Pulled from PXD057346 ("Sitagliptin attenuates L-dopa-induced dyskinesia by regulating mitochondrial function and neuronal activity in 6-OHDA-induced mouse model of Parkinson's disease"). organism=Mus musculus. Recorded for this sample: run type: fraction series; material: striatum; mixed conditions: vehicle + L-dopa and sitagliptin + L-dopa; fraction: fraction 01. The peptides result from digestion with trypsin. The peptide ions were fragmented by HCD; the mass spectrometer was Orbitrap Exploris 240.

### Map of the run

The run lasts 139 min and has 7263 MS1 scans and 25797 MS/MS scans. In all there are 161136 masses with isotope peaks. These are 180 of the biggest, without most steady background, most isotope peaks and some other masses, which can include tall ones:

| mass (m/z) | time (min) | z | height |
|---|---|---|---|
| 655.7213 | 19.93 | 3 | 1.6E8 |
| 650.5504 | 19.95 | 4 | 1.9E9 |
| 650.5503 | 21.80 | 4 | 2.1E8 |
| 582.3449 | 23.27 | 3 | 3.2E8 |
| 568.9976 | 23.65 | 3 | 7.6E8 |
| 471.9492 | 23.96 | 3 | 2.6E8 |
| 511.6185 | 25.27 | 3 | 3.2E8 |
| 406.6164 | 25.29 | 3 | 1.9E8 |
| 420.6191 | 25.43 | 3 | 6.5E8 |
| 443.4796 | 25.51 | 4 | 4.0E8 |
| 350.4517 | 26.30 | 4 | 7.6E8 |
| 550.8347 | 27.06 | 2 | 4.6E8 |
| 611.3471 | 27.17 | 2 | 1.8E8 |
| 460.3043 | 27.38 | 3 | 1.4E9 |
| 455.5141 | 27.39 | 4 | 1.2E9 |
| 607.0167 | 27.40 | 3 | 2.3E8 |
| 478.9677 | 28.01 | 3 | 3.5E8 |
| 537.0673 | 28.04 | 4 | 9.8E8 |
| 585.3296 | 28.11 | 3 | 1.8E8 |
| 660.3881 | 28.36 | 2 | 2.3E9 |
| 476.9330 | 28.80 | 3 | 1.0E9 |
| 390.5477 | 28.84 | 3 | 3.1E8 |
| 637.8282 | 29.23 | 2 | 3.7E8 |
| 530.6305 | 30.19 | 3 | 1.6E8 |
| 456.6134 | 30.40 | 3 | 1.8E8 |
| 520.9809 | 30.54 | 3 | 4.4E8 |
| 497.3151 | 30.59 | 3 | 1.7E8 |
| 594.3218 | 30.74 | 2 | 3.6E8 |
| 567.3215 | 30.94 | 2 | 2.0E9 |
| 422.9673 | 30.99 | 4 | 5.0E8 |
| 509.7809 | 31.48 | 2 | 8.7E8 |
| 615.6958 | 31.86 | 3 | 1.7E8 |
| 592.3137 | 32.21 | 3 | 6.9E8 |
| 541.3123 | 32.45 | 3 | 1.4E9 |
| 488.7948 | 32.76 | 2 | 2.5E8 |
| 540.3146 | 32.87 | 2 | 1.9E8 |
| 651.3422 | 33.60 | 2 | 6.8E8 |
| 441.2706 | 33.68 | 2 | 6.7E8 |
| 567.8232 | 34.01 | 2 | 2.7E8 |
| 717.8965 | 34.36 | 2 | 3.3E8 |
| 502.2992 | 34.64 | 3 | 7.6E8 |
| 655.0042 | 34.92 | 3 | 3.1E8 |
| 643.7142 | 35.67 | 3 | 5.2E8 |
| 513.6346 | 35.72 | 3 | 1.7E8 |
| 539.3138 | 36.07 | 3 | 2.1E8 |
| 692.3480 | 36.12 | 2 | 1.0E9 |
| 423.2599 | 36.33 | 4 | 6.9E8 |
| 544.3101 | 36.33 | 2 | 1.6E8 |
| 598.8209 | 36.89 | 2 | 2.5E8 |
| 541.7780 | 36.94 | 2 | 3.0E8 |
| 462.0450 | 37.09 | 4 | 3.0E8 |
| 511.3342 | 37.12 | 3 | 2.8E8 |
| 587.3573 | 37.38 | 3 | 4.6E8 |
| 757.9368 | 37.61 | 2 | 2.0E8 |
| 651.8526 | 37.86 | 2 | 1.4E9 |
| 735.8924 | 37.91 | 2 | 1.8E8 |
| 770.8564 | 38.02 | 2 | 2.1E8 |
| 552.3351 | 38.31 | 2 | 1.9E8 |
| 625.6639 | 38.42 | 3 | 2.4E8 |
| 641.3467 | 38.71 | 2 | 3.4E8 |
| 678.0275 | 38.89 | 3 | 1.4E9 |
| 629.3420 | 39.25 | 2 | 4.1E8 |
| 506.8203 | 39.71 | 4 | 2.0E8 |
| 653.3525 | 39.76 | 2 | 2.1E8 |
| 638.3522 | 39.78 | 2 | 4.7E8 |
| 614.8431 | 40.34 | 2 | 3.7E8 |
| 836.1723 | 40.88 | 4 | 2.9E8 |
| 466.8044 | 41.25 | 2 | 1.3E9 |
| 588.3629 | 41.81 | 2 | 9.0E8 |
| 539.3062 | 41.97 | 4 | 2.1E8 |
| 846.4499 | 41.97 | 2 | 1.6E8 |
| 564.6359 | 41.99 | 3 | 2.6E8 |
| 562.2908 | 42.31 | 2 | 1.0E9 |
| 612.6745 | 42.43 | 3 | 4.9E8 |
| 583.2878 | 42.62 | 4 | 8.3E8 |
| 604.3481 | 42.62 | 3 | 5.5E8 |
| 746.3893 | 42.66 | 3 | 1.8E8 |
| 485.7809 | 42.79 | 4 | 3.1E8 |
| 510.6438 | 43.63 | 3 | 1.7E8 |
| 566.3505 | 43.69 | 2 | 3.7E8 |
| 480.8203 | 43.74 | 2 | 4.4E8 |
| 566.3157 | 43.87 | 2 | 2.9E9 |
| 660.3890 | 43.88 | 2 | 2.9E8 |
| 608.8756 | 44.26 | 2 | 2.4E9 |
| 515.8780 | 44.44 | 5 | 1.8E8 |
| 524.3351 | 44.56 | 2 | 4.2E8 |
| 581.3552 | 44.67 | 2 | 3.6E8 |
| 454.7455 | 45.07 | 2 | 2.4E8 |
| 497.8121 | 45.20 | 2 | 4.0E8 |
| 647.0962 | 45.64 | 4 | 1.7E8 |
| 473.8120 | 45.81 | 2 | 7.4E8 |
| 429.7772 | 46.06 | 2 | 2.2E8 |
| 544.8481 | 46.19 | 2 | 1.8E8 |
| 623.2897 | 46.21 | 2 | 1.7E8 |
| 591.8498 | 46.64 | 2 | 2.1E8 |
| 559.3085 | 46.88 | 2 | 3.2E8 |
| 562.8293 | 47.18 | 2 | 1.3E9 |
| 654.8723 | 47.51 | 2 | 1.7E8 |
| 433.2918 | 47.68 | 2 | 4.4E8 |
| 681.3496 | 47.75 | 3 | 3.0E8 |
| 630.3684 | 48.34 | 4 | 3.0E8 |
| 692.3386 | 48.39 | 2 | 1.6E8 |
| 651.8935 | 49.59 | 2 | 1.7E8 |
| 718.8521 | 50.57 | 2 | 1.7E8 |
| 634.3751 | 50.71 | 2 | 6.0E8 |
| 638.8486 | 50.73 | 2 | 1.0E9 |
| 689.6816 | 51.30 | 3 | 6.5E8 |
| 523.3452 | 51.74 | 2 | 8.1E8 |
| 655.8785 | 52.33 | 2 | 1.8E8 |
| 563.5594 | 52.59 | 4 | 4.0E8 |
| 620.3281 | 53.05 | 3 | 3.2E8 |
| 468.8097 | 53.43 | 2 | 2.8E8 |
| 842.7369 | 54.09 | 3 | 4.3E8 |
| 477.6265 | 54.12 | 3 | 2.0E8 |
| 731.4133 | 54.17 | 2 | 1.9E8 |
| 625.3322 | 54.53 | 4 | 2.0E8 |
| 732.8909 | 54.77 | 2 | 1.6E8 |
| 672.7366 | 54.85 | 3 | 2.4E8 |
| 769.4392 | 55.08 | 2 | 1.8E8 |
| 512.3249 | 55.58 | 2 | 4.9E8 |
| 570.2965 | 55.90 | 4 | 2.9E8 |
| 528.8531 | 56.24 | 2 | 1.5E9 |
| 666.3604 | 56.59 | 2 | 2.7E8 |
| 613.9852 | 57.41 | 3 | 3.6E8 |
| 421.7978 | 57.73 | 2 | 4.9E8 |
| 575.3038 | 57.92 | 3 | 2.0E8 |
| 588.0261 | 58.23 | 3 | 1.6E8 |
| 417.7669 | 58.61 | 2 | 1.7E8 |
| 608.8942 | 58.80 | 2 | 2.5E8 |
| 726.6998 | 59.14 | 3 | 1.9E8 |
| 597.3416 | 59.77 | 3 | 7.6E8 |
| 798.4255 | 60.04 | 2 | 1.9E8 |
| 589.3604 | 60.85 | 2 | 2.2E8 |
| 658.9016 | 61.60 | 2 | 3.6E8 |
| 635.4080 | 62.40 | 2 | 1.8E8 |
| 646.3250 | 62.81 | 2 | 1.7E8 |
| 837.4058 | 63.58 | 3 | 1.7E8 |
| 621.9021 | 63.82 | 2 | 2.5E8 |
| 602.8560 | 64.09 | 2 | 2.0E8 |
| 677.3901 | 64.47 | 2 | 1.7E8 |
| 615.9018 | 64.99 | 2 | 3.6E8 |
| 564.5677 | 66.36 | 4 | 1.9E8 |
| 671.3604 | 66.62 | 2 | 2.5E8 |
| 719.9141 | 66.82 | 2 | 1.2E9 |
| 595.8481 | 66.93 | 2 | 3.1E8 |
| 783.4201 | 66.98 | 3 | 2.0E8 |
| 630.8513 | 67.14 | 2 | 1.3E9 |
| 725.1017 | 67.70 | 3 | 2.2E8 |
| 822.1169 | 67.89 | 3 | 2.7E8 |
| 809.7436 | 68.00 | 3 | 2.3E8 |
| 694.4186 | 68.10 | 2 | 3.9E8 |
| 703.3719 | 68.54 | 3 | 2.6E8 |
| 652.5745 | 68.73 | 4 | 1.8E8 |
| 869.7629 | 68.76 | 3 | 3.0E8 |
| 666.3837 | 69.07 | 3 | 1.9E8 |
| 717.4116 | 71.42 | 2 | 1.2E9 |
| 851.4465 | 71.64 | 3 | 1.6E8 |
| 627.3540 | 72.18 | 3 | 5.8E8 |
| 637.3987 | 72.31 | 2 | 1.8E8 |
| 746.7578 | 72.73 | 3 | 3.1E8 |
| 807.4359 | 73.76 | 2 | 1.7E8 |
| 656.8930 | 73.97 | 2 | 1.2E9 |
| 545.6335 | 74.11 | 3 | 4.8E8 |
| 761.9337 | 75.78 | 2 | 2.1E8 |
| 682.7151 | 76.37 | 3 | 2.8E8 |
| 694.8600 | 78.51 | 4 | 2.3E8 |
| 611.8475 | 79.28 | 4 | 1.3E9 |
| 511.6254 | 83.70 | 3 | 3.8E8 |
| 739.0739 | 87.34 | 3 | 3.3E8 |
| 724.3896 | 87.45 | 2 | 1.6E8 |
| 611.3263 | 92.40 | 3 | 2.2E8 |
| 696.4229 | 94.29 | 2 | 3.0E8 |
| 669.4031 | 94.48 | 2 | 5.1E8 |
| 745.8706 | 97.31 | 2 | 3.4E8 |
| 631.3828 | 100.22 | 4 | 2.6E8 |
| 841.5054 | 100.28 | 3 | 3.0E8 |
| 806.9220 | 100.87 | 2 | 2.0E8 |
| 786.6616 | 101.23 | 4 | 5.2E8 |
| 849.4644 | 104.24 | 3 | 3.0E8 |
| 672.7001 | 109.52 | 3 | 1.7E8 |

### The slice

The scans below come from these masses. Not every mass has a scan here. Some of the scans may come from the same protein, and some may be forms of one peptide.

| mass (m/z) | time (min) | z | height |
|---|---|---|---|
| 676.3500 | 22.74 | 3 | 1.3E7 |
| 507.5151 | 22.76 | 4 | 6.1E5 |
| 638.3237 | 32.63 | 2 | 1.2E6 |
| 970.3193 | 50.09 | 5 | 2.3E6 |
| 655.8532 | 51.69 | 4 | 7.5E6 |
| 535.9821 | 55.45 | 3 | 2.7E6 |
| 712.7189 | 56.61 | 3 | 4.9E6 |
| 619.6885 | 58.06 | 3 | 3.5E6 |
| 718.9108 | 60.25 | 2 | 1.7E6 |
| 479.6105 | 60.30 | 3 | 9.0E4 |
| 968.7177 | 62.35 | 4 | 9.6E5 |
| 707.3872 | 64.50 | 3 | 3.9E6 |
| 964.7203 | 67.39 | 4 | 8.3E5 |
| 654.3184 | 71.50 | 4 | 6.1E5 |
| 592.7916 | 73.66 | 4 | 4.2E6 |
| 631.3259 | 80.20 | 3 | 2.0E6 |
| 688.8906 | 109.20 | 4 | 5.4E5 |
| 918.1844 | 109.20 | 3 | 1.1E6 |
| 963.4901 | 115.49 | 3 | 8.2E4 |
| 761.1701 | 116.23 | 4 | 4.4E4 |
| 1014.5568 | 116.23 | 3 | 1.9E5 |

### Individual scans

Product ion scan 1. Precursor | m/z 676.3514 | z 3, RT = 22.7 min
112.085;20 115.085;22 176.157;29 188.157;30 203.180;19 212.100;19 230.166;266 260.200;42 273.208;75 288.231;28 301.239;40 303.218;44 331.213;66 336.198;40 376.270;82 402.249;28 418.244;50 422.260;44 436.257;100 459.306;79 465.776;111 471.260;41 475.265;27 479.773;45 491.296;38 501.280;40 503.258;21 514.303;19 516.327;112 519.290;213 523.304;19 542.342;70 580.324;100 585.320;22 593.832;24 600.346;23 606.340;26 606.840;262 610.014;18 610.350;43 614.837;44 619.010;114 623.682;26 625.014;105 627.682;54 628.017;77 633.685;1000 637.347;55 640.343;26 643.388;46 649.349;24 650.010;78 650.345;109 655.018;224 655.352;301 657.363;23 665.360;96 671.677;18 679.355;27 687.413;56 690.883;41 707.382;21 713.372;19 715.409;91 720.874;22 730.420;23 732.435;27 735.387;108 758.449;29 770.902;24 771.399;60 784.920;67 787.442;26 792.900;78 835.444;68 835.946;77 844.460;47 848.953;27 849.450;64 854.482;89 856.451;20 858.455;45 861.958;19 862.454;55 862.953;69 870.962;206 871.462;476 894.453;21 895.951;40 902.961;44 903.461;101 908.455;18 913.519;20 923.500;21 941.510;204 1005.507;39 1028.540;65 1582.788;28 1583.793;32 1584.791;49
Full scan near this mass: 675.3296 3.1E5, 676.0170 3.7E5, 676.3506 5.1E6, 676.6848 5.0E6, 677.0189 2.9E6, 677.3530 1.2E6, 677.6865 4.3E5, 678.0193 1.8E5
Ranked matches: {"(tmt)-TSTPVRSPGGSTM(ox)M(ox)K(tmt)": 0.99}
Peaks accounted for:
m/z 112.085: imm(R-NH3)
m/z 230.166: whole tag
m/z 303.218: a1
m/z 331.213: b1
m/z 376.270: y1
m/z 418.244: b2
m/z 436.257: b6(2+)
m/z 459.306: y2-CH4SO
m/z 471.260: b7-NH3(2+)
m/z 479.773: b7(2+)
m/z 491.296: a3
m/z 501.280: b3-H2O
m/z 519.290: b3
m/z 523.304: y2
m/z 585.320: b10(2+)
m/z 606.340: y3-CH4SO
m/z 655.018: precursor-CH4SO(3+)
m/z 655.352: precursor-CH4SO(3+) iso1
m/z 679.355: b12(2+)
m/z 687.413: a5
m/z 707.382: y4-CH4SO
m/z 715.409: b5
m/z 854.482: b6-NH3
m/z 908.455: y7-CH4SO
m/z 941.510: b7-NH3
m/z 1005.507: y8-CH4SO

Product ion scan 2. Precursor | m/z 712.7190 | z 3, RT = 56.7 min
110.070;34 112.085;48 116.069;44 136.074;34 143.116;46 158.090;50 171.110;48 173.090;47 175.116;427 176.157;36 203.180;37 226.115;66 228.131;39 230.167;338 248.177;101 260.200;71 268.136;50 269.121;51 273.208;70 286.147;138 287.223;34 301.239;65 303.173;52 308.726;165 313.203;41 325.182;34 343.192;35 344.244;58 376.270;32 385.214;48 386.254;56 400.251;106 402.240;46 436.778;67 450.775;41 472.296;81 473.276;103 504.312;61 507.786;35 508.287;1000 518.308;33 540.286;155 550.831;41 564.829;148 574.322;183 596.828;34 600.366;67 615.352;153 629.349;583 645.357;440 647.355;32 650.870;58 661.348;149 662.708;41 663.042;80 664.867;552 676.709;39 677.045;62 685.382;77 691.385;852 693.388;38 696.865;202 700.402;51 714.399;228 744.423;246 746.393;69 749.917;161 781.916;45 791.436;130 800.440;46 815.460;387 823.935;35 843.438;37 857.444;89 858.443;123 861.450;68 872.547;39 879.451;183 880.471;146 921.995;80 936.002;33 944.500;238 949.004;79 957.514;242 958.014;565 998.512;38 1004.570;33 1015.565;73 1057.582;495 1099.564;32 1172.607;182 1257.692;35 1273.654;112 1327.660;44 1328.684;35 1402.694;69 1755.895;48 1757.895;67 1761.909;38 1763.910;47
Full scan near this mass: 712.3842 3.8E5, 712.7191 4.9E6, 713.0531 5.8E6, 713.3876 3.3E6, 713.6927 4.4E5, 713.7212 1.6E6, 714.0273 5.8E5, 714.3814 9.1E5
Ranked matches: {"(tmt)-M(ox)K(tmt)ETDLEAVATAVQR": 0.99}
Peaks accounted for:
m/z 112.085: imm(R-NH3)
m/z 158.090: y1-NH3
m/z 175.116: y1
m/z 230.167: whole tag
m/z 286.147: y2-NH3
m/z 303.173: y2
m/z 343.192: internal AVAT
m/z 385.214: y3-NH3
m/z 402.240: y3
m/z 473.276: y4
m/z 540.286: b5(2+)
m/z 574.322: y5
m/z 596.828: b6(2+)
m/z 645.357: y6
m/z 661.348: b7(2+)
m/z 691.385: precursor-CH4SO(3+)
m/z 696.865: b8(2+)
m/z 744.423: y7
m/z 746.393: b9(2+)
m/z 781.916: b10(2+)
m/z 815.460: y8
m/z 880.471: y14(2+)
m/z 944.500: y9
m/z 1015.565: b5-CH4SO
m/z 1057.582: y10
m/z 1172.607: y11
m/z 1257.692: b7-CH4SO
m/z 1273.654: y12
m/z 1402.694: y13

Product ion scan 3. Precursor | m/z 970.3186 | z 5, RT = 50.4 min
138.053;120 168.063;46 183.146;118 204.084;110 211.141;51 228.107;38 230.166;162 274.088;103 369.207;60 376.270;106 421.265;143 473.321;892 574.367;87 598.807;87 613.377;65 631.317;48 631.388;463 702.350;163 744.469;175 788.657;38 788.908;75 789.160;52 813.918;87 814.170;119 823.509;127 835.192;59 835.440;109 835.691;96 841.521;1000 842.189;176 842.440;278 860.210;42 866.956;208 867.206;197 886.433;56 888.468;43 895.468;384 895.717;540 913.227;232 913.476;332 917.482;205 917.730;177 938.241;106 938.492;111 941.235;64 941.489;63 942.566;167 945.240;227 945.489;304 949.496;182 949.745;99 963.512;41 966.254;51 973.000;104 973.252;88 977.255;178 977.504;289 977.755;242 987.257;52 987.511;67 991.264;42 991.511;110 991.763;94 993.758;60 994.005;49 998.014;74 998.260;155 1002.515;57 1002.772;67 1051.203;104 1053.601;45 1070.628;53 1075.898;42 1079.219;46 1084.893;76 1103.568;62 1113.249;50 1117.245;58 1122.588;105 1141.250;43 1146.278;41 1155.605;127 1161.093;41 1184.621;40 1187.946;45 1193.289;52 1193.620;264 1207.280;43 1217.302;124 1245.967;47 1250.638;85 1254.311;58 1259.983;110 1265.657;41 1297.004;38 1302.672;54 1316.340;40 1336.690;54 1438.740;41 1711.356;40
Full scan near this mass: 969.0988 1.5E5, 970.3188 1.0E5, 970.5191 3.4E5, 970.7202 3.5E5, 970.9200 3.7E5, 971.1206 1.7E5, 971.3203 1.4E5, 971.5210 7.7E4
Ranked matches: {"(tmt)-ENSAAPSPGRPQSASPAK(tmt)EEQK(tmt)SETLVNAQQTPLGTPK(tmt)": 0.90}
Peaks accounted for:
m/z 230.166: whole tag
m/z 369.207: internal TPLG
m/z 376.270: y1
m/z 421.265: y6(2+)
m/z 473.321: y2
m/z 574.367: y3
m/z 598.807: b10(2+)
m/z 613.377: y4-H2O
m/z 631.317: b4
m/z 631.388: y4
m/z 702.350: b5
m/z 744.469: y5
m/z 823.509: y6-H2O
m/z 841.521: y6
m/z 886.433: b7
m/z 942.566: y7
m/z 1051.203: b24(3+)
m/z 1053.601: y8-NH3
m/z 1070.628: y8
m/z 1084.893: b25(3+)
m/z 1122.588: b26(3+)
m/z 1155.605: b27(3+)
m/z 1161.093: b19(2+)
m/z 1193.620: b28(3+)
m/z 1217.302: b29(3+)
m/z 1259.983: b30(3+)
m/z 1302.672: b31(3+)

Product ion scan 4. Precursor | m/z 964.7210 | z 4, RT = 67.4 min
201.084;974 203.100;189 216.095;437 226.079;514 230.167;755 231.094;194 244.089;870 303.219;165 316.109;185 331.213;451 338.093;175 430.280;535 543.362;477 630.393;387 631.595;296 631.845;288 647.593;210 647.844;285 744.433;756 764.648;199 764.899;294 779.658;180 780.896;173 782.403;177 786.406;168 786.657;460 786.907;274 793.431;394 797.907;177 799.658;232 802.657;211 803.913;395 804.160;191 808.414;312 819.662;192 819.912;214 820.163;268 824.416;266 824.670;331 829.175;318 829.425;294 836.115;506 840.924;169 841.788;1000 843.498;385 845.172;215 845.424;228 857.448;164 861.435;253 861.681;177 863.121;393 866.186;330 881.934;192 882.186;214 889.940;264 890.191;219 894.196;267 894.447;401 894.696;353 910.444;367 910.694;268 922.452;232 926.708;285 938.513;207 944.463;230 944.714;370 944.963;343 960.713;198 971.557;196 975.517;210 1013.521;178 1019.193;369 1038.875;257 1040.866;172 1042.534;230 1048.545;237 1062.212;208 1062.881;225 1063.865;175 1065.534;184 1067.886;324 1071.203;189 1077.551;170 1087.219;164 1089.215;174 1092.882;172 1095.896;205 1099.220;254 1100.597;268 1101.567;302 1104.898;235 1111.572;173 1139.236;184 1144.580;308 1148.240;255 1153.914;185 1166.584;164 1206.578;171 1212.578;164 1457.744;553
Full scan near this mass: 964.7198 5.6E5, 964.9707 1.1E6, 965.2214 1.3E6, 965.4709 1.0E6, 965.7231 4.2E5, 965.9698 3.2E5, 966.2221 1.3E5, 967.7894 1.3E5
Ranked matches: {"(tmt)-TVLSNVQEELDRM(ox)TRK(tmt)PDSMVTNSSTENEA": 0.45, "(tmt)-TVLSNVQEELDRMTRK(tmt)PDSM(ox)VTNSSTENEA": 0.45}
The fragments leave the site open.
Peaks accounted for under the best match:
m/z 201.084: y2-H2O
m/z 230.167: whole tag
m/z 303.219: a1
m/z 316.109: y3-NH3
m/z 331.213: b1
m/z 430.280: b2
m/z 543.362: b3
m/z 630.393: b4
m/z 744.433: b5
m/z 843.498: b6
m/z 863.121: b18(3+)
m/z 922.452: b14-H2O(2+)
m/z 971.557: b7
m/z 1100.597: b8
m/z 1457.744: b11

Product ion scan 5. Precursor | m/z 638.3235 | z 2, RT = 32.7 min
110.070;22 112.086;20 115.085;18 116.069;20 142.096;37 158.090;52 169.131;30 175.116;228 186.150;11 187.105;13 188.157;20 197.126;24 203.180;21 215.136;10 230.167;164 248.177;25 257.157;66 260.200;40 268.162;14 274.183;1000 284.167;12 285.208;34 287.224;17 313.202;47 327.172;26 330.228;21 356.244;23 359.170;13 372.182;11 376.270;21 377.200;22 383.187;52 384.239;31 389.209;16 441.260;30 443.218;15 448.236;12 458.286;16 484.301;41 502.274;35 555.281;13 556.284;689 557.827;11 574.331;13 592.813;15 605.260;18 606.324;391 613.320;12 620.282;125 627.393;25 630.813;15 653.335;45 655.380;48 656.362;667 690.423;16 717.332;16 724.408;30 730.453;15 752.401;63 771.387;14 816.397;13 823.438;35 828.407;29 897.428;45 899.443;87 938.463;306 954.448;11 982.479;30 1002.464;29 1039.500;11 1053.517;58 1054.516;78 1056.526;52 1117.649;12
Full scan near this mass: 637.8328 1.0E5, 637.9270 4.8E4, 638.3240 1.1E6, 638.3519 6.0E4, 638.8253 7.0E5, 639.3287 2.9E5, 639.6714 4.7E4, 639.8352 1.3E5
Ranked matches: {"(tmt)-M(ox)AGDPVAN(deam)VR": 0.99}
Peaks accounted for:
m/z 112.086: imm(R-NH3)
m/z 158.090: y1-NH3
m/z 169.131: internal PV-CO
m/z 175.116: y1
m/z 197.126: internal PV
m/z 230.167: whole tag
m/z 257.157: y2-NH3
m/z 268.162: internal PVA
m/z 274.183: y2
m/z 372.182: y3-NH3
m/z 377.200: b1
m/z 383.187: internal DPVA
m/z 384.239: b2-CH4SO
m/z 389.209: y3
m/z 441.260: b3-CH4SO
m/z 443.218: y4-NH3
m/z 448.236: b2
m/z 556.284: b4-CH4SO
m/z 606.324: precursor-CH4SO(2+)
m/z 620.282: b4
m/z 653.335: b5-CH4SO
m/z 656.362: y6
m/z 717.332: b5
m/z 752.401: b6-CH4SO
m/z 771.387: y7
m/z 816.397: b6
m/z 823.438: b7-CH4SO
m/z 828.407: y8
m/z 899.443: y9
m/z 938.463: b8-CH4SO
m/z 1002.464: b8

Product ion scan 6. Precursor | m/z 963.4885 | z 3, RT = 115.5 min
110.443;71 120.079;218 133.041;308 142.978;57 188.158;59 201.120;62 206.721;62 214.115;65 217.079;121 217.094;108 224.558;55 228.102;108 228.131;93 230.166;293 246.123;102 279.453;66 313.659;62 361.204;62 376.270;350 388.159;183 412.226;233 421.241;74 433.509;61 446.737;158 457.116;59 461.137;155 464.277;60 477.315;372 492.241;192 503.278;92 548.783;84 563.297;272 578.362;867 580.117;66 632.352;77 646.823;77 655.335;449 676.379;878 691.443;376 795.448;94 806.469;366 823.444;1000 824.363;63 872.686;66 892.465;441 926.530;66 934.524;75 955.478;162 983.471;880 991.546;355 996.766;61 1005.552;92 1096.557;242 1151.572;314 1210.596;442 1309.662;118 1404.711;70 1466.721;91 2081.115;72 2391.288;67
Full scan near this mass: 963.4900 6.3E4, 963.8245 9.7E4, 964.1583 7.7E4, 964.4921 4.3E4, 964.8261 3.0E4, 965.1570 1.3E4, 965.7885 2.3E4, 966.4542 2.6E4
Ranked matches: {"(tmt)-MTTLFC(cam)INVLSEVC(cam)GQDITTK(tmt)": 0.99}
Peaks accounted for:
m/z 120.079: imm(F)
m/z 133.041: imm(C(cam))
m/z 201.120: internal LS
m/z 214.115: internal NV
m/z 217.079: internal SE
m/z 228.131: internal IN
m/z 230.166: whole tag
m/z 361.204: b1
m/z 376.270: y1
m/z 388.159: internal C(cam)IN
m/z 461.137: internal C(cam)GQD
m/z 477.315: y2
m/z 563.297: b3
m/z 578.362: y3
m/z 676.379: b4
m/z 691.443: y4
m/z 795.448: a5
m/z 806.469: y5
m/z 823.444: b5
m/z 934.524: y6
m/z 955.478: a6
m/z 983.471: b6
m/z 991.546: y7
m/z 1096.557: b7
m/z 1151.572: y8
m/z 1210.596: b8
m/z 1309.662: b9
m/z 1466.721: y11

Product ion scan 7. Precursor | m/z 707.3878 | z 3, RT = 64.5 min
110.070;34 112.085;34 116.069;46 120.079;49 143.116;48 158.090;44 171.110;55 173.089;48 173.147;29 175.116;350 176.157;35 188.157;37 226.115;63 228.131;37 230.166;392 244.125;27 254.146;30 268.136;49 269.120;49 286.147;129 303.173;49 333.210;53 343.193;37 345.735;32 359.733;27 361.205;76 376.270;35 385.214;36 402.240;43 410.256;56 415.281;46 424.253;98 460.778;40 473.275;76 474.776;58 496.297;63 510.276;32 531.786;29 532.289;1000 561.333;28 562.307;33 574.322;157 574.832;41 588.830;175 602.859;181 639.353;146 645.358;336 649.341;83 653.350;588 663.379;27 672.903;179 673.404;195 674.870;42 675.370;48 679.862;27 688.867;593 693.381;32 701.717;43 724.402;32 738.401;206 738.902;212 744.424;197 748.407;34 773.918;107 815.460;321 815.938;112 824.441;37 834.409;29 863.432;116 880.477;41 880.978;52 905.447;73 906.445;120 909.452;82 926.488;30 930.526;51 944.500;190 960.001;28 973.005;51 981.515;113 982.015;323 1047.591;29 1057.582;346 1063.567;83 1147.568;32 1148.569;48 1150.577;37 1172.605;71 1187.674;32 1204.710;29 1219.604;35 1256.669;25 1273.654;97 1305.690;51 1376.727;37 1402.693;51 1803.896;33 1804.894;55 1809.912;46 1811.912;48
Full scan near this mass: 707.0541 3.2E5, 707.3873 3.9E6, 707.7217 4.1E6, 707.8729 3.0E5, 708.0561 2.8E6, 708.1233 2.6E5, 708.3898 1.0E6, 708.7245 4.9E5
Compared with scan 2, this peptide measures about 15.99 Da lighter. The peaks in common include that scan's y7, y8, y9, y10, y11, y12, y13 and y14(2+). Moved by the same mass, divided by the ion's charge: that scan's b5(2+) to 532.289, b6(2+) to 588.830, b7(2+) to 653.350, b8(2+) to 688.867, b9(2+) to 738.401.
Ranked matches: {"(tmt)-MK(tmt)ETDLEAVATAVQR": 0.99}
Peaks accounted for:
m/z 112.085: imm(R-NH3)
m/z 143.116: internal AV-CO
m/z 158.090: y1-NH3
m/z 171.110: internal AV
m/z 173.089: internal AT
m/z 175.116: y1
m/z 226.115: internal ATA-H2O
m/z 228.131: internal VQ
m/z 230.166: whole tag
m/z 244.125: internal ATA
m/z 286.147: y2-NH3
m/z 303.173: y2
m/z 333.210: a1
m/z 343.193: internal AVAT
m/z 359.733: b2(2+)
m/z 361.205: b1
m/z 385.214: y3-NH3
m/z 402.240: y3
m/z 424.253: b3(2+)
m/z 473.275: y4
m/z 474.776: b4(2+)
m/z 532.289: b5(2+)
m/z 574.322: y5
m/z 588.830: b6(2+)
m/z 645.358: y6
m/z 653.350: b7(2+)
m/z 679.862: b8-H2O(2+)
m/z 688.867: b8(2+)
m/z 701.717: precursor-NH3(3+)
m/z 738.401: b9(2+)
m/z 738.902: b9(2+) iso1
m/z 744.424: y7
m/z 773.918: b10(2+)
m/z 815.460: y8
m/z 824.441: b11(2+)
m/z 880.477: y14(2+)
m/z 880.978: y14(2+) iso1
m/z 926.488: y9-H2O
m/z 930.526: b4-H2O
m/z 944.500: y9
m/z 1057.582: y10
m/z 1063.567: b5
m/z 1172.605: y11
m/z 1273.654: y12
m/z 1305.690: b7
m/z 1376.727: b8
m/z 1402.693: y13

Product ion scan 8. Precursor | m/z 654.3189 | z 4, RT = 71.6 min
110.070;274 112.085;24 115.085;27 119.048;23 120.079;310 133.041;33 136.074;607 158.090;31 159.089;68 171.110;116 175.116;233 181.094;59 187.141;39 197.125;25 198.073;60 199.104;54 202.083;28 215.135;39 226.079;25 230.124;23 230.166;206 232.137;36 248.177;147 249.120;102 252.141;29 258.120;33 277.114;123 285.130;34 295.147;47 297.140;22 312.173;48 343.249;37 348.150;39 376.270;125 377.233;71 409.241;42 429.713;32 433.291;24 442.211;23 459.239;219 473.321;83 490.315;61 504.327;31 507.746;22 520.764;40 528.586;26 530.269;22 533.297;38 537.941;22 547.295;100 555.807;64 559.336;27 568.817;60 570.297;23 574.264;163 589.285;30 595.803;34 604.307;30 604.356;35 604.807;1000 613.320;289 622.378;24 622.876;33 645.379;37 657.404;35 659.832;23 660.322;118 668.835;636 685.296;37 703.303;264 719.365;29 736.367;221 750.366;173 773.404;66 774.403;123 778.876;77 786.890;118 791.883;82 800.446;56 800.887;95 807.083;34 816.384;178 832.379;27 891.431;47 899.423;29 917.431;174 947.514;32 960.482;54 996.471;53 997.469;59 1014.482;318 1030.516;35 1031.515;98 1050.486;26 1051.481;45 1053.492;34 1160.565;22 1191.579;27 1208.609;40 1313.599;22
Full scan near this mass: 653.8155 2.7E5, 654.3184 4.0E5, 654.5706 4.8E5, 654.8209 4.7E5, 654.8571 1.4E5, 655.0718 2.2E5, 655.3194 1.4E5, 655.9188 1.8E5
Ranked matches: {"(tmt)-FLNGRFEDQYTPTIEDFHR": 0.99}
Peaks accounted for:
m/z 110.070: imm(H)
m/z 112.085: imm(R-NH3)
m/z 120.079: imm(F)
m/z 136.074: imm(Y)
m/z 158.090: y1-NH3
m/z 171.110: internal TP-CO
m/z 175.116: y1
m/z 181.094: internal TP-H2O
m/z 187.141: internal TI-CO
m/z 197.125: internal TI-H2O
m/z 199.104: internal TP
m/z 215.135: internal TI
m/z 230.124: y3(2+)
m/z 230.166: whole tag
m/z 249.120: internal FE-CO
m/z 277.114: internal FE
m/z 285.130: internal FH
m/z 295.147: y2-NH3
m/z 312.173: y2
m/z 377.233: b1
m/z 409.241: b5(2+)
m/z 442.211: y3-NH3
m/z 459.239: y3
m/z 490.315: b2
m/z 507.746: y8(2+)
m/z 547.295: b7(2+)
m/z 574.264: y4
m/z 595.803: b8-H2O(2+)
m/z 604.356: b3
m/z 604.807: b8(2+)
m/z 659.832: b9-H2O(2+)
m/z 660.322: b9-NH3(2+)
m/z 668.835: b9(2+)
m/z 685.296: y5-H2O
m/z 703.303: y5
m/z 750.366: b10(2+)
m/z 791.883: b11-H2O(2+)
m/z 800.446: b5-NH3
m/z 800.887: b11(2+)
m/z 816.384: y6
m/z 891.431: b13-NH3(2+)
m/z 899.423: y7-H2O
m/z 917.431: y7
m/z 947.514: b6-NH3
m/z 996.471: y8-H2O
m/z 997.469: y8-H2O iso1
m/z 1014.482: y8
m/z 1191.579: b8-NH3
m/z 1208.609: b8

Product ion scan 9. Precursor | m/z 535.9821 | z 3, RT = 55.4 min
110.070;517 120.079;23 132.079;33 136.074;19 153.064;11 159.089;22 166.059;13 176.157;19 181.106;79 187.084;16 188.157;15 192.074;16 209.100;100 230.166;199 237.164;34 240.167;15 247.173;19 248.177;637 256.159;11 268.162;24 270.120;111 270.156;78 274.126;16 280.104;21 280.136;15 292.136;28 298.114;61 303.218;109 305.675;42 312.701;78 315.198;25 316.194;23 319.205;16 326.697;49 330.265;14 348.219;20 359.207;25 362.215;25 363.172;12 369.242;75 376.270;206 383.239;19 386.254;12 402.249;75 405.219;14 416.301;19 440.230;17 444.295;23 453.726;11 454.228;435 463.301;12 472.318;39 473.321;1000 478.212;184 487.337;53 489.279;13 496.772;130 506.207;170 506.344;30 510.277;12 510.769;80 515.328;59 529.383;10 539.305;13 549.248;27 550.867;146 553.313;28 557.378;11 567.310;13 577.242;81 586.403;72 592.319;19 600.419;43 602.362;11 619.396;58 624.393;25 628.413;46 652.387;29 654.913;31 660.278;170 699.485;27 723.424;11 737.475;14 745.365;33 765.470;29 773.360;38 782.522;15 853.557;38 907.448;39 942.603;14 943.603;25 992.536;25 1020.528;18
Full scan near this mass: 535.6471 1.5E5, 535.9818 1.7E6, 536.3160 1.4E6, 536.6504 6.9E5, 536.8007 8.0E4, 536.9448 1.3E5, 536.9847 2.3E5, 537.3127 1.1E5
Ranked matches: {"(tmt)-EWAHAT(-h2o)IIPK(tmt)": 0.85, "something else": 0.15}
Peaks accounted for:
m/z 110.070: imm(H)
m/z 159.089: imm(W)
m/z 230.166: whole tag
m/z 237.164: y2(2+)
m/z 268.162: internal AT(-h2o)I
m/z 274.126: internal HAT(-h2o)-H2O
m/z 280.136: internal AHA
m/z 292.136: internal HAT(-h2o)
m/z 359.207: b1
m/z 363.172: internal AHAT(-h2o)
m/z 376.270: y1
m/z 405.219: internal HAT(-h2o)I
m/z 454.228: b6(2+)
m/z 473.321: y2
m/z 510.769: b7(2+)
m/z 567.310: b8(2+)
m/z 586.403: y3
m/z 699.485: y4
m/z 782.522: y5
m/z 853.557: y6
m/z 907.448: b6
m/z 992.536: a7
m/z 1020.528: b7

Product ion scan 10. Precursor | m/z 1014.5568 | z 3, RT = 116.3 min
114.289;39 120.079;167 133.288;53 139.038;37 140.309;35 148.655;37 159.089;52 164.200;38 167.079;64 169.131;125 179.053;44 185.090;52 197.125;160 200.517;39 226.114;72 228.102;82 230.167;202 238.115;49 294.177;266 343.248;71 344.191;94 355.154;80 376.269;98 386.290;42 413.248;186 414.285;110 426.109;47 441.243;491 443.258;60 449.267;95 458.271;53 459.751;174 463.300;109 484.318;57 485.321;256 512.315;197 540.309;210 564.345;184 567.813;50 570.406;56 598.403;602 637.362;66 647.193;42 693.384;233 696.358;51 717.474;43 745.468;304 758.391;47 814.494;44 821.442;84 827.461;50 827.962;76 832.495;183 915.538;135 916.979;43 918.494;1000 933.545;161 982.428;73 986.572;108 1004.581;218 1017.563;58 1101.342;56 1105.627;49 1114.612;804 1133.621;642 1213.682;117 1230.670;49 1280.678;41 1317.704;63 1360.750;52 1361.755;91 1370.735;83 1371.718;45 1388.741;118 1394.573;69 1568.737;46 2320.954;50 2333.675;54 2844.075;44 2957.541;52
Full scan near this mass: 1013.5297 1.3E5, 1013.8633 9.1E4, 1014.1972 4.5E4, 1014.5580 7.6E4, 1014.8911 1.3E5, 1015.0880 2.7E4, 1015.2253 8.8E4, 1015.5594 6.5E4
Ranked matches: {"(tmt)-LAALFSTAEPSAPPVFVPVPQETSK(tmt)": 0.99}
Peaks accounted for:
m/z 120.079: imm(F)
m/z 167.079: internal PS-H2O
m/z 169.131: internal PV-CO
m/z 185.090: internal PS
m/z 197.125: internal PV
m/z 226.114: internal PQ
m/z 230.167: whole tag
m/z 294.177: internal PPV
m/z 343.248: b1
m/z 344.191: internal PVF
m/z 355.154: internal PQE
m/z 376.269: y1
m/z 386.290: a2
m/z 414.285: b2
m/z 441.243: internal PPVF
m/z 443.258: internal PVFV
m/z 459.751: y6(2+)
m/z 463.300: y2
m/z 485.321: b3
m/z 540.309: internal PPVFV
m/z 564.345: y3
m/z 570.406: a4
m/z 598.403: b4
m/z 637.362: internal PPVFVP
m/z 693.384: y4
m/z 717.474: a5
m/z 745.468: b5
m/z 814.494: b6-H2O
m/z 821.442: y5
m/z 827.461: y13(2+)
m/z 827.962: y13(2+) iso1
m/z 832.495: b6
m/z 915.538: b7-H2O
m/z 918.494: y6
m/z 933.545: b7
m/z 986.572: b8-H2O
m/z 1004.581: b8
m/z 1017.563: y7
m/z 1105.627: a9
m/z 1114.612: y8
m/z 1133.621: b9
m/z 1213.682: y9
m/z 1230.670: b10
m/z 1317.704: b11
m/z 1360.750: y10
m/z 1370.735: b12-H2O
m/z 1388.741: b12

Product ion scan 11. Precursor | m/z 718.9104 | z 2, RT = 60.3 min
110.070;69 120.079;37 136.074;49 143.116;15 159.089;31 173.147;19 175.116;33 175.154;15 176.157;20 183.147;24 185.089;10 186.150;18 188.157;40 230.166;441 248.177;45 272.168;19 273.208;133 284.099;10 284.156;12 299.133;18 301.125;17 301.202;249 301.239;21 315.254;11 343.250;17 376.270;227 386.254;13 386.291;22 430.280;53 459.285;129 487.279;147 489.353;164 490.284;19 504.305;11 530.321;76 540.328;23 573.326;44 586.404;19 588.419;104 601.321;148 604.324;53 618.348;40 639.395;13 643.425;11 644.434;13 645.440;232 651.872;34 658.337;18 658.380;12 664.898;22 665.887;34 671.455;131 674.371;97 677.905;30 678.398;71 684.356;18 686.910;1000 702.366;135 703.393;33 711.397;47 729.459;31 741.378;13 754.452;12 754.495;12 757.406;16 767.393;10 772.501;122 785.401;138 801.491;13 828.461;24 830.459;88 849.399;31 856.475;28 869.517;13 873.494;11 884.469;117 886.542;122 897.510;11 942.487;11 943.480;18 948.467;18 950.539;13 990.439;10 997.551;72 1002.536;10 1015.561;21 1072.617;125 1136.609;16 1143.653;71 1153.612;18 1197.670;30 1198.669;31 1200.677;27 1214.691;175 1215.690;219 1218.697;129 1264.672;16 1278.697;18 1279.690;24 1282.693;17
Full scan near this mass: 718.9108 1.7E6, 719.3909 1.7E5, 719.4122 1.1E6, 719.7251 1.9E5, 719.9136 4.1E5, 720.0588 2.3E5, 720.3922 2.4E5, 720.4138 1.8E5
Ranked matches: {"(tmt)-AWNTM(ox)VLK(tmt)": 0.99}
Peaks accounted for:
m/z 159.089: imm(W)
m/z 230.166: whole tag
m/z 273.208: a1
m/z 301.202: b1
m/z 376.270: y1
m/z 459.285: a2
m/z 487.279: b2
m/z 489.353: y2
m/z 573.326: a3
m/z 588.419: y3
m/z 601.321: b3
m/z 671.455: y4-CH4SO
m/z 674.371: a4
m/z 684.356: b4-H2O
m/z 686.910: precursor-CH4SO(2+)
m/z 702.366: b4
m/z 772.501: y5-CH4SO
m/z 785.401: b5-CH4SO
m/z 849.399: b5
m/z 884.469: b6-CH4SO
m/z 886.542: y6-CH4SO
m/z 948.467: b6
m/z 950.539: y6
m/z 997.551: b7-CH4SO
m/z 1072.617: y7-CH4SO
m/z 1136.609: y7

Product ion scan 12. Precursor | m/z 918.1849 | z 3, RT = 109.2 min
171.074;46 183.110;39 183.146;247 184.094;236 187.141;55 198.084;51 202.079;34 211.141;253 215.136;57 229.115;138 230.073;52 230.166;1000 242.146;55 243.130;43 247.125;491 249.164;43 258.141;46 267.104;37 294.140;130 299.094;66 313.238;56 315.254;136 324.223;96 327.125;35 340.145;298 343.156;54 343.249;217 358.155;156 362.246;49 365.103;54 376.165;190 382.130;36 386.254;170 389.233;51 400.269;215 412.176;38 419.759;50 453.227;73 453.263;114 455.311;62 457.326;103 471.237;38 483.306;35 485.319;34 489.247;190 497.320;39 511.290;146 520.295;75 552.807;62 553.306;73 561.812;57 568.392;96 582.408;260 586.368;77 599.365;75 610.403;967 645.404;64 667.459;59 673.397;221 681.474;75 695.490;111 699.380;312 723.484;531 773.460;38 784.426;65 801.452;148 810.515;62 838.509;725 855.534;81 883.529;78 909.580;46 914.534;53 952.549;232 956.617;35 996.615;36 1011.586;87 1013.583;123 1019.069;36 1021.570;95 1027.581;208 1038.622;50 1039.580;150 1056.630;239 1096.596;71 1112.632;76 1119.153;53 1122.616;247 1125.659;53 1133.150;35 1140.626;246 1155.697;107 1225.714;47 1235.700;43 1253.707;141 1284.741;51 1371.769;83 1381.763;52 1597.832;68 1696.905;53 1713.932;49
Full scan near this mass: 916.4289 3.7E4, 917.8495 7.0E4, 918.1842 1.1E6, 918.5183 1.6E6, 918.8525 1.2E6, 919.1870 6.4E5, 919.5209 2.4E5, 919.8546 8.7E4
Ranked matches: {"(tmt)-IGPILDNSTLQSEVK(succ)PILEK(tmt)": 0.90}
Peaks accounted for:
m/z 230.166: whole tag
m/z 315.254: a1
m/z 324.223: internal PIL
m/z 343.156: internal LDN
m/z 343.249: b1
m/z 400.269: b2
m/z 453.263: internal PILE
m/z 497.320: b3
m/z 582.408: a4
m/z 610.403: b4
m/z 695.490: a5
m/z 723.484: b5
m/z 810.515: y5-H2O
m/z 838.509: b6
m/z 952.549: b7
m/z 1011.586: a8
m/z 1021.570: b8-H2O
m/z 1038.622: y6-H2O
m/z 1039.580: b8
m/z 1056.630: y6
m/z 1112.632: a9
m/z 1122.616: b9-H2O
m/z 1140.626: b9
m/z 1155.697: y7
m/z 1225.714: a10
m/z 1235.700: b10-H2O
m/z 1253.707: b10
m/z 1284.741: y8
m/z 1371.769: y9
m/z 1381.763: b11
m/z 1597.832: b13
m/z 1696.905: b14

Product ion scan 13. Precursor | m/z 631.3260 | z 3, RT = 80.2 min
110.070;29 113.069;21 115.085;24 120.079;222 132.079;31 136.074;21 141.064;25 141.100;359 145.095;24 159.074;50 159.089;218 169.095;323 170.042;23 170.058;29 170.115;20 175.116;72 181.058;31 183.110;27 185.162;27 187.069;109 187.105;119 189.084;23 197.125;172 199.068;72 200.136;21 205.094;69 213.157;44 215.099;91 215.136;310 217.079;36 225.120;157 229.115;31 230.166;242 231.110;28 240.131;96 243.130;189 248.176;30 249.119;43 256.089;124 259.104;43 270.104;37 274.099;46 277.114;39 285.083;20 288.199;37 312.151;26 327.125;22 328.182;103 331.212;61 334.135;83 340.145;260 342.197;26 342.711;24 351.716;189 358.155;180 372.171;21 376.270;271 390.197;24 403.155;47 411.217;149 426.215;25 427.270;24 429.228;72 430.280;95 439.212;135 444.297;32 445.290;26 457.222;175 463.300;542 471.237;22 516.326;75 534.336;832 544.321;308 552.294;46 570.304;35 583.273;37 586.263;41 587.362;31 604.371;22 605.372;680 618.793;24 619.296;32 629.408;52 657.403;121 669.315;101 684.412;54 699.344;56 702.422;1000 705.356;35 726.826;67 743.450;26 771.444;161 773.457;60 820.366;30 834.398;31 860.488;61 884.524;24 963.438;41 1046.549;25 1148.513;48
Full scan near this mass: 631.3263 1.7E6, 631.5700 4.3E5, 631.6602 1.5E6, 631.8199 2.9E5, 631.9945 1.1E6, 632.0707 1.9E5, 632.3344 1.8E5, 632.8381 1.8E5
Ranked matches: {"EIDVLEFGESAPAASK(tmt)": 0.99}
Peaks accounted for:
m/z 120.079: imm(F)
m/z 141.064: internal SA-H2O
m/z 141.100: internal AP-CO
m/z 159.074: internal SA
m/z 169.095: internal AP
m/z 185.162: internal VL-CO
m/z 187.069: internal GE
m/z 187.105: internal DV-CO
m/z 189.084: internal ES-CO
m/z 199.068: internal ES-H2O
m/z 205.094: internal FG
m/z 213.157: internal VL
m/z 215.099: internal DV
m/z 215.136: a2
m/z 217.079: internal ES
m/z 225.120: b2-H2O
m/z 229.115: internal ID
m/z 230.166: whole tag
m/z 240.131: internal APA
m/z 243.130: b2
m/z 249.119: internal EF-CO
m/z 256.089: internal GES-H2O
m/z 259.104: internal EF-H2O
m/z 274.099: internal GES
m/z 277.114: internal EF
m/z 328.182: internal IDV
m/z 334.135: internal EFG
m/z 340.145: b3-H2O
m/z 342.197: internal VLE
m/z 342.711: y5-H2O(2+)
m/z 351.716: y5(2+)
m/z 358.155: b3
m/z 376.270: y1
m/z 390.197: internal LEF
m/z 429.228: a4
m/z 439.212: b4-H2O
m/z 445.290: y2-H2O
m/z 457.222: b4
m/z 463.300: y2
m/z 516.326: y3-H2O
m/z 534.336: y3
m/z 552.294: b5-H2O
m/z 570.304: b5
m/z 587.362: y4-H2O
m/z 605.372: y4
m/z 684.412: y5-H2O
m/z 699.344: b6
m/z 702.422: y5
m/z 773.457: y6
m/z 860.488: y7
m/z 1046.549: y9

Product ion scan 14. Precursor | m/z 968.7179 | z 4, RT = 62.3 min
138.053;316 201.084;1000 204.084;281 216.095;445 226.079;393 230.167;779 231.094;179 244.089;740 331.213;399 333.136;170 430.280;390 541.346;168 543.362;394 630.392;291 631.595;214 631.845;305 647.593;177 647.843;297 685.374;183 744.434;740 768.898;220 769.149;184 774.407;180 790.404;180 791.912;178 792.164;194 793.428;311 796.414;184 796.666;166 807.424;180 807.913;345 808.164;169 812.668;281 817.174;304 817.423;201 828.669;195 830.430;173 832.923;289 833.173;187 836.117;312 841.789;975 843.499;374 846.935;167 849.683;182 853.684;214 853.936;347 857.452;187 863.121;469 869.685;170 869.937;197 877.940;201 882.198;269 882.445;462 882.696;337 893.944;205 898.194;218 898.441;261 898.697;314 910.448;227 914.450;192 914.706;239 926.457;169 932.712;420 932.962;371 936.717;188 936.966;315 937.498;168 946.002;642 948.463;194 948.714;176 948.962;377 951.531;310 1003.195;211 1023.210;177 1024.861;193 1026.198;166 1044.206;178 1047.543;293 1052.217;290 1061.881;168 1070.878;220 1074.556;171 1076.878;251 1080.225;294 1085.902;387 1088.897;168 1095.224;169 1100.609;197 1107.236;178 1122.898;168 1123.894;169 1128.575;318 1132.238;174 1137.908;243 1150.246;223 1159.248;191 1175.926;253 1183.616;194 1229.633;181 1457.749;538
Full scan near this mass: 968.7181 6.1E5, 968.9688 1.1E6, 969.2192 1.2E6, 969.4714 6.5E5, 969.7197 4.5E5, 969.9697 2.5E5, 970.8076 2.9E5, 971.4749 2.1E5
Ranked matches: {"(tmt)-TVLSNVQEELDRM(ox)TRK(tmt)PDSM(ox)VTNSSTENEA": 0.90}
Peaks accounted for:
m/z 201.084: y2-H2O
m/z 230.167: whole tag
m/z 331.213: b1
m/z 333.136: y3
m/z 430.280: b2
m/z 543.362: b3
m/z 630.392: b4
m/z 744.434: b5
m/z 807.424: b12(2+)
m/z 843.499: b6
m/z 863.121: b18(3+)
m/z 1229.633: b9
m/z 1457.749: b11

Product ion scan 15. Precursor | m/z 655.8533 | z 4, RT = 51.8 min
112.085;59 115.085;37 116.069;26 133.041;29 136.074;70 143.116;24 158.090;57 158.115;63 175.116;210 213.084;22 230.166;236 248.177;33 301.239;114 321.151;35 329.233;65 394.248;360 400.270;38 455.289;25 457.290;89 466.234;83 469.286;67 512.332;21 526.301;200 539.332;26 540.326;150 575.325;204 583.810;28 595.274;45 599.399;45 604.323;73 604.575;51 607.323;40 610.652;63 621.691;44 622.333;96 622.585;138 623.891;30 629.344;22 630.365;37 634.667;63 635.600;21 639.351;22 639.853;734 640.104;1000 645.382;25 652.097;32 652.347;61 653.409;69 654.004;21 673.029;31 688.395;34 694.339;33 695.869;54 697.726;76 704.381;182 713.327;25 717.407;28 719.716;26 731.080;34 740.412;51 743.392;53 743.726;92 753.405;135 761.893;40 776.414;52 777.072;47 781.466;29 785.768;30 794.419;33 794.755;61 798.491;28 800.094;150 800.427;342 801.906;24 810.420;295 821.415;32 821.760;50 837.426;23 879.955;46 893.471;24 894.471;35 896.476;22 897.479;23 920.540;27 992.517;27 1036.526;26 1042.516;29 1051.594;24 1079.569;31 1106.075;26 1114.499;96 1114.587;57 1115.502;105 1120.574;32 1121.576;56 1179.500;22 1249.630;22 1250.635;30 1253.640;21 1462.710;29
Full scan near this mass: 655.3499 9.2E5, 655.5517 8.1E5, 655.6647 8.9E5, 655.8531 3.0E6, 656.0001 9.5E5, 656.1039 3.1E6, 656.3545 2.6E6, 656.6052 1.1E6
Ranked matches: {"(tmt)-VAGM(ox)LQRPDQLDK(tmt)VEQYR": 0.99}
Peaks accounted for:
m/z 112.085: imm(R-NH3)
m/z 136.074: imm(Y)
m/z 158.090: y1-NH3
m/z 175.116: y1
m/z 230.166: whole tag
m/z 301.239: a1
m/z 321.151: y2-NH3
m/z 329.233: b1
m/z 400.270: b2
m/z 457.290: b3
m/z 466.234: y3
m/z 526.301: y6(2+)
m/z 540.326: b4-CH4SO
m/z 583.810: y7(2+)
m/z 595.274: y4
m/z 604.323: b4
m/z 607.323: b9(2+)
m/z 639.853: precursor-CH4SO(4+)
m/z 640.104: precursor-CH4SO(4+) iso1
m/z 653.409: b5-CH4SO
m/z 673.029: y14(3+)
m/z 694.339: y5
m/z 695.869: y9-NH3(2+)
m/z 704.381: y9(2+)
m/z 717.407: b5
m/z 761.893: y10(2+)
m/z 781.466: b6-CH4SO
m/z 801.906: y11-NH3(2+)
m/z 810.420: y11(2+)
m/z 879.955: y12-NH3(2+)
m/z 1051.594: y6

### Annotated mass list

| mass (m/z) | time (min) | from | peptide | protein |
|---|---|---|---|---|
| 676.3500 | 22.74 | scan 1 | (tmt)-TSTPVRSPGGSTM(ox)M(ox)K(tmt) | Palm |
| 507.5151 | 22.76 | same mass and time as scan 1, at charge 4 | (tmt)-TSTPVRSPGGSTM(ox)M(ox)K(tmt) | Palm |
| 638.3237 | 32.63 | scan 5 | (tmt)-M(ox)AGDPVAN(deam)VR | Ppp2r1a |
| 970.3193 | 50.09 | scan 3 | (tmt)-ENSAAPSPGRPQSASPAK(tmt)EEQK(tmt)SETLVNAQQTPLGTPK(tmt) | Palm |
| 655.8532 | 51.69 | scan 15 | (tmt)-VAGM(ox)LQRPDQLDK(tmt)VEQYR | Exoc3 |
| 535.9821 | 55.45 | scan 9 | (tmt)-EWAHAT(-h2o)IIPK(tmt) | Ppp2r1a |
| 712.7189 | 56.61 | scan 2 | (tmt)-M(ox)K(tmt)ETDLEAVATAVQR | Exoc3 |
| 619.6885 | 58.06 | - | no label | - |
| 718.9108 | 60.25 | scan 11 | (tmt)-AWNTM(ox)VLK(tmt) | Pygl |
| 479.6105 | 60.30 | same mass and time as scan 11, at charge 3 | (tmt)-AWNTM(ox)VLK(tmt) | Pygl |
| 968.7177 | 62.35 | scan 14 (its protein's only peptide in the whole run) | (tmt)-TVLSNVQEELDRM(ox)TRK(tmt)PDSM(ox)VTNSSTENEA | Dync1li2 (rests on one peptide) |
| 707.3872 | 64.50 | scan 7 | (tmt)-MK(tmt)ETDLEAVATAVQR | Exoc3 |
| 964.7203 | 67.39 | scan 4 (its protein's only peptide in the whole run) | (tmt)-TVLSNVQEELDRM(ox)TRK(tmt)PDSMVTNSSTENEA (site uncertain) | Dync1li2 (rests on one peptide) |
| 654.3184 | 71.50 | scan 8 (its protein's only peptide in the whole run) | (tmt)-FLNGRFEDQYTPTIEDFHR | Rasd2 (rests on one peptide) |
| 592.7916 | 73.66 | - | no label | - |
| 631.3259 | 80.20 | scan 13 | EIDVLEFGESAPAASK(tmt) | Palm |
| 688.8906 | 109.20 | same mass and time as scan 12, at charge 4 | (tmt)-IGPILDNSTLQSEVK(succ)PILEK(tmt) | Ppp2r1a |
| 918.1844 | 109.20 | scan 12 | (tmt)-IGPILDNSTLQSEVK(succ)PILEK(tmt) | Ppp2r1a |
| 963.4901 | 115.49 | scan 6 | (tmt)-MTTLFC(cam)INVLSEVC(cam)GQDITTK(tmt) | Ppp2r1a |
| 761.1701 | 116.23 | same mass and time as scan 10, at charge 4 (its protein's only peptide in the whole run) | (tmt)-LAALFSTAEPSAPPVFVPVPQETSK(tmt) | Rbm34 (rests on one peptide) |
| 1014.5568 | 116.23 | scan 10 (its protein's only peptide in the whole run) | (tmt)-LAALFSTAEPSAPPVFVPVPQETSK(tmt) | Rbm34 (rests on one peptide) |

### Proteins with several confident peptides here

- Scans 1, 3 and 13: 3 peptides of Paralemmin-1 (Palm, Q9Z0P4). These scans cover residues 94-147 and 151-165 of its 383 residues.
- Scans 2, 7 and 15: 2 peptides of Exocyst complex component 3 (Exoc3, Q6KAR6). These scans cover residues 11-43 of its 755 residues.
- Scans 5, 6, 9 and 12: 4 peptides of Serine/threonine-protein phosphatase 2A 65 kDa regulatory subunit A alpha isoform (Ppp2r1a, Q76MZ3). These scans cover residues 476-485, 499-519, 528-537 and 547-566 of its 589 residues.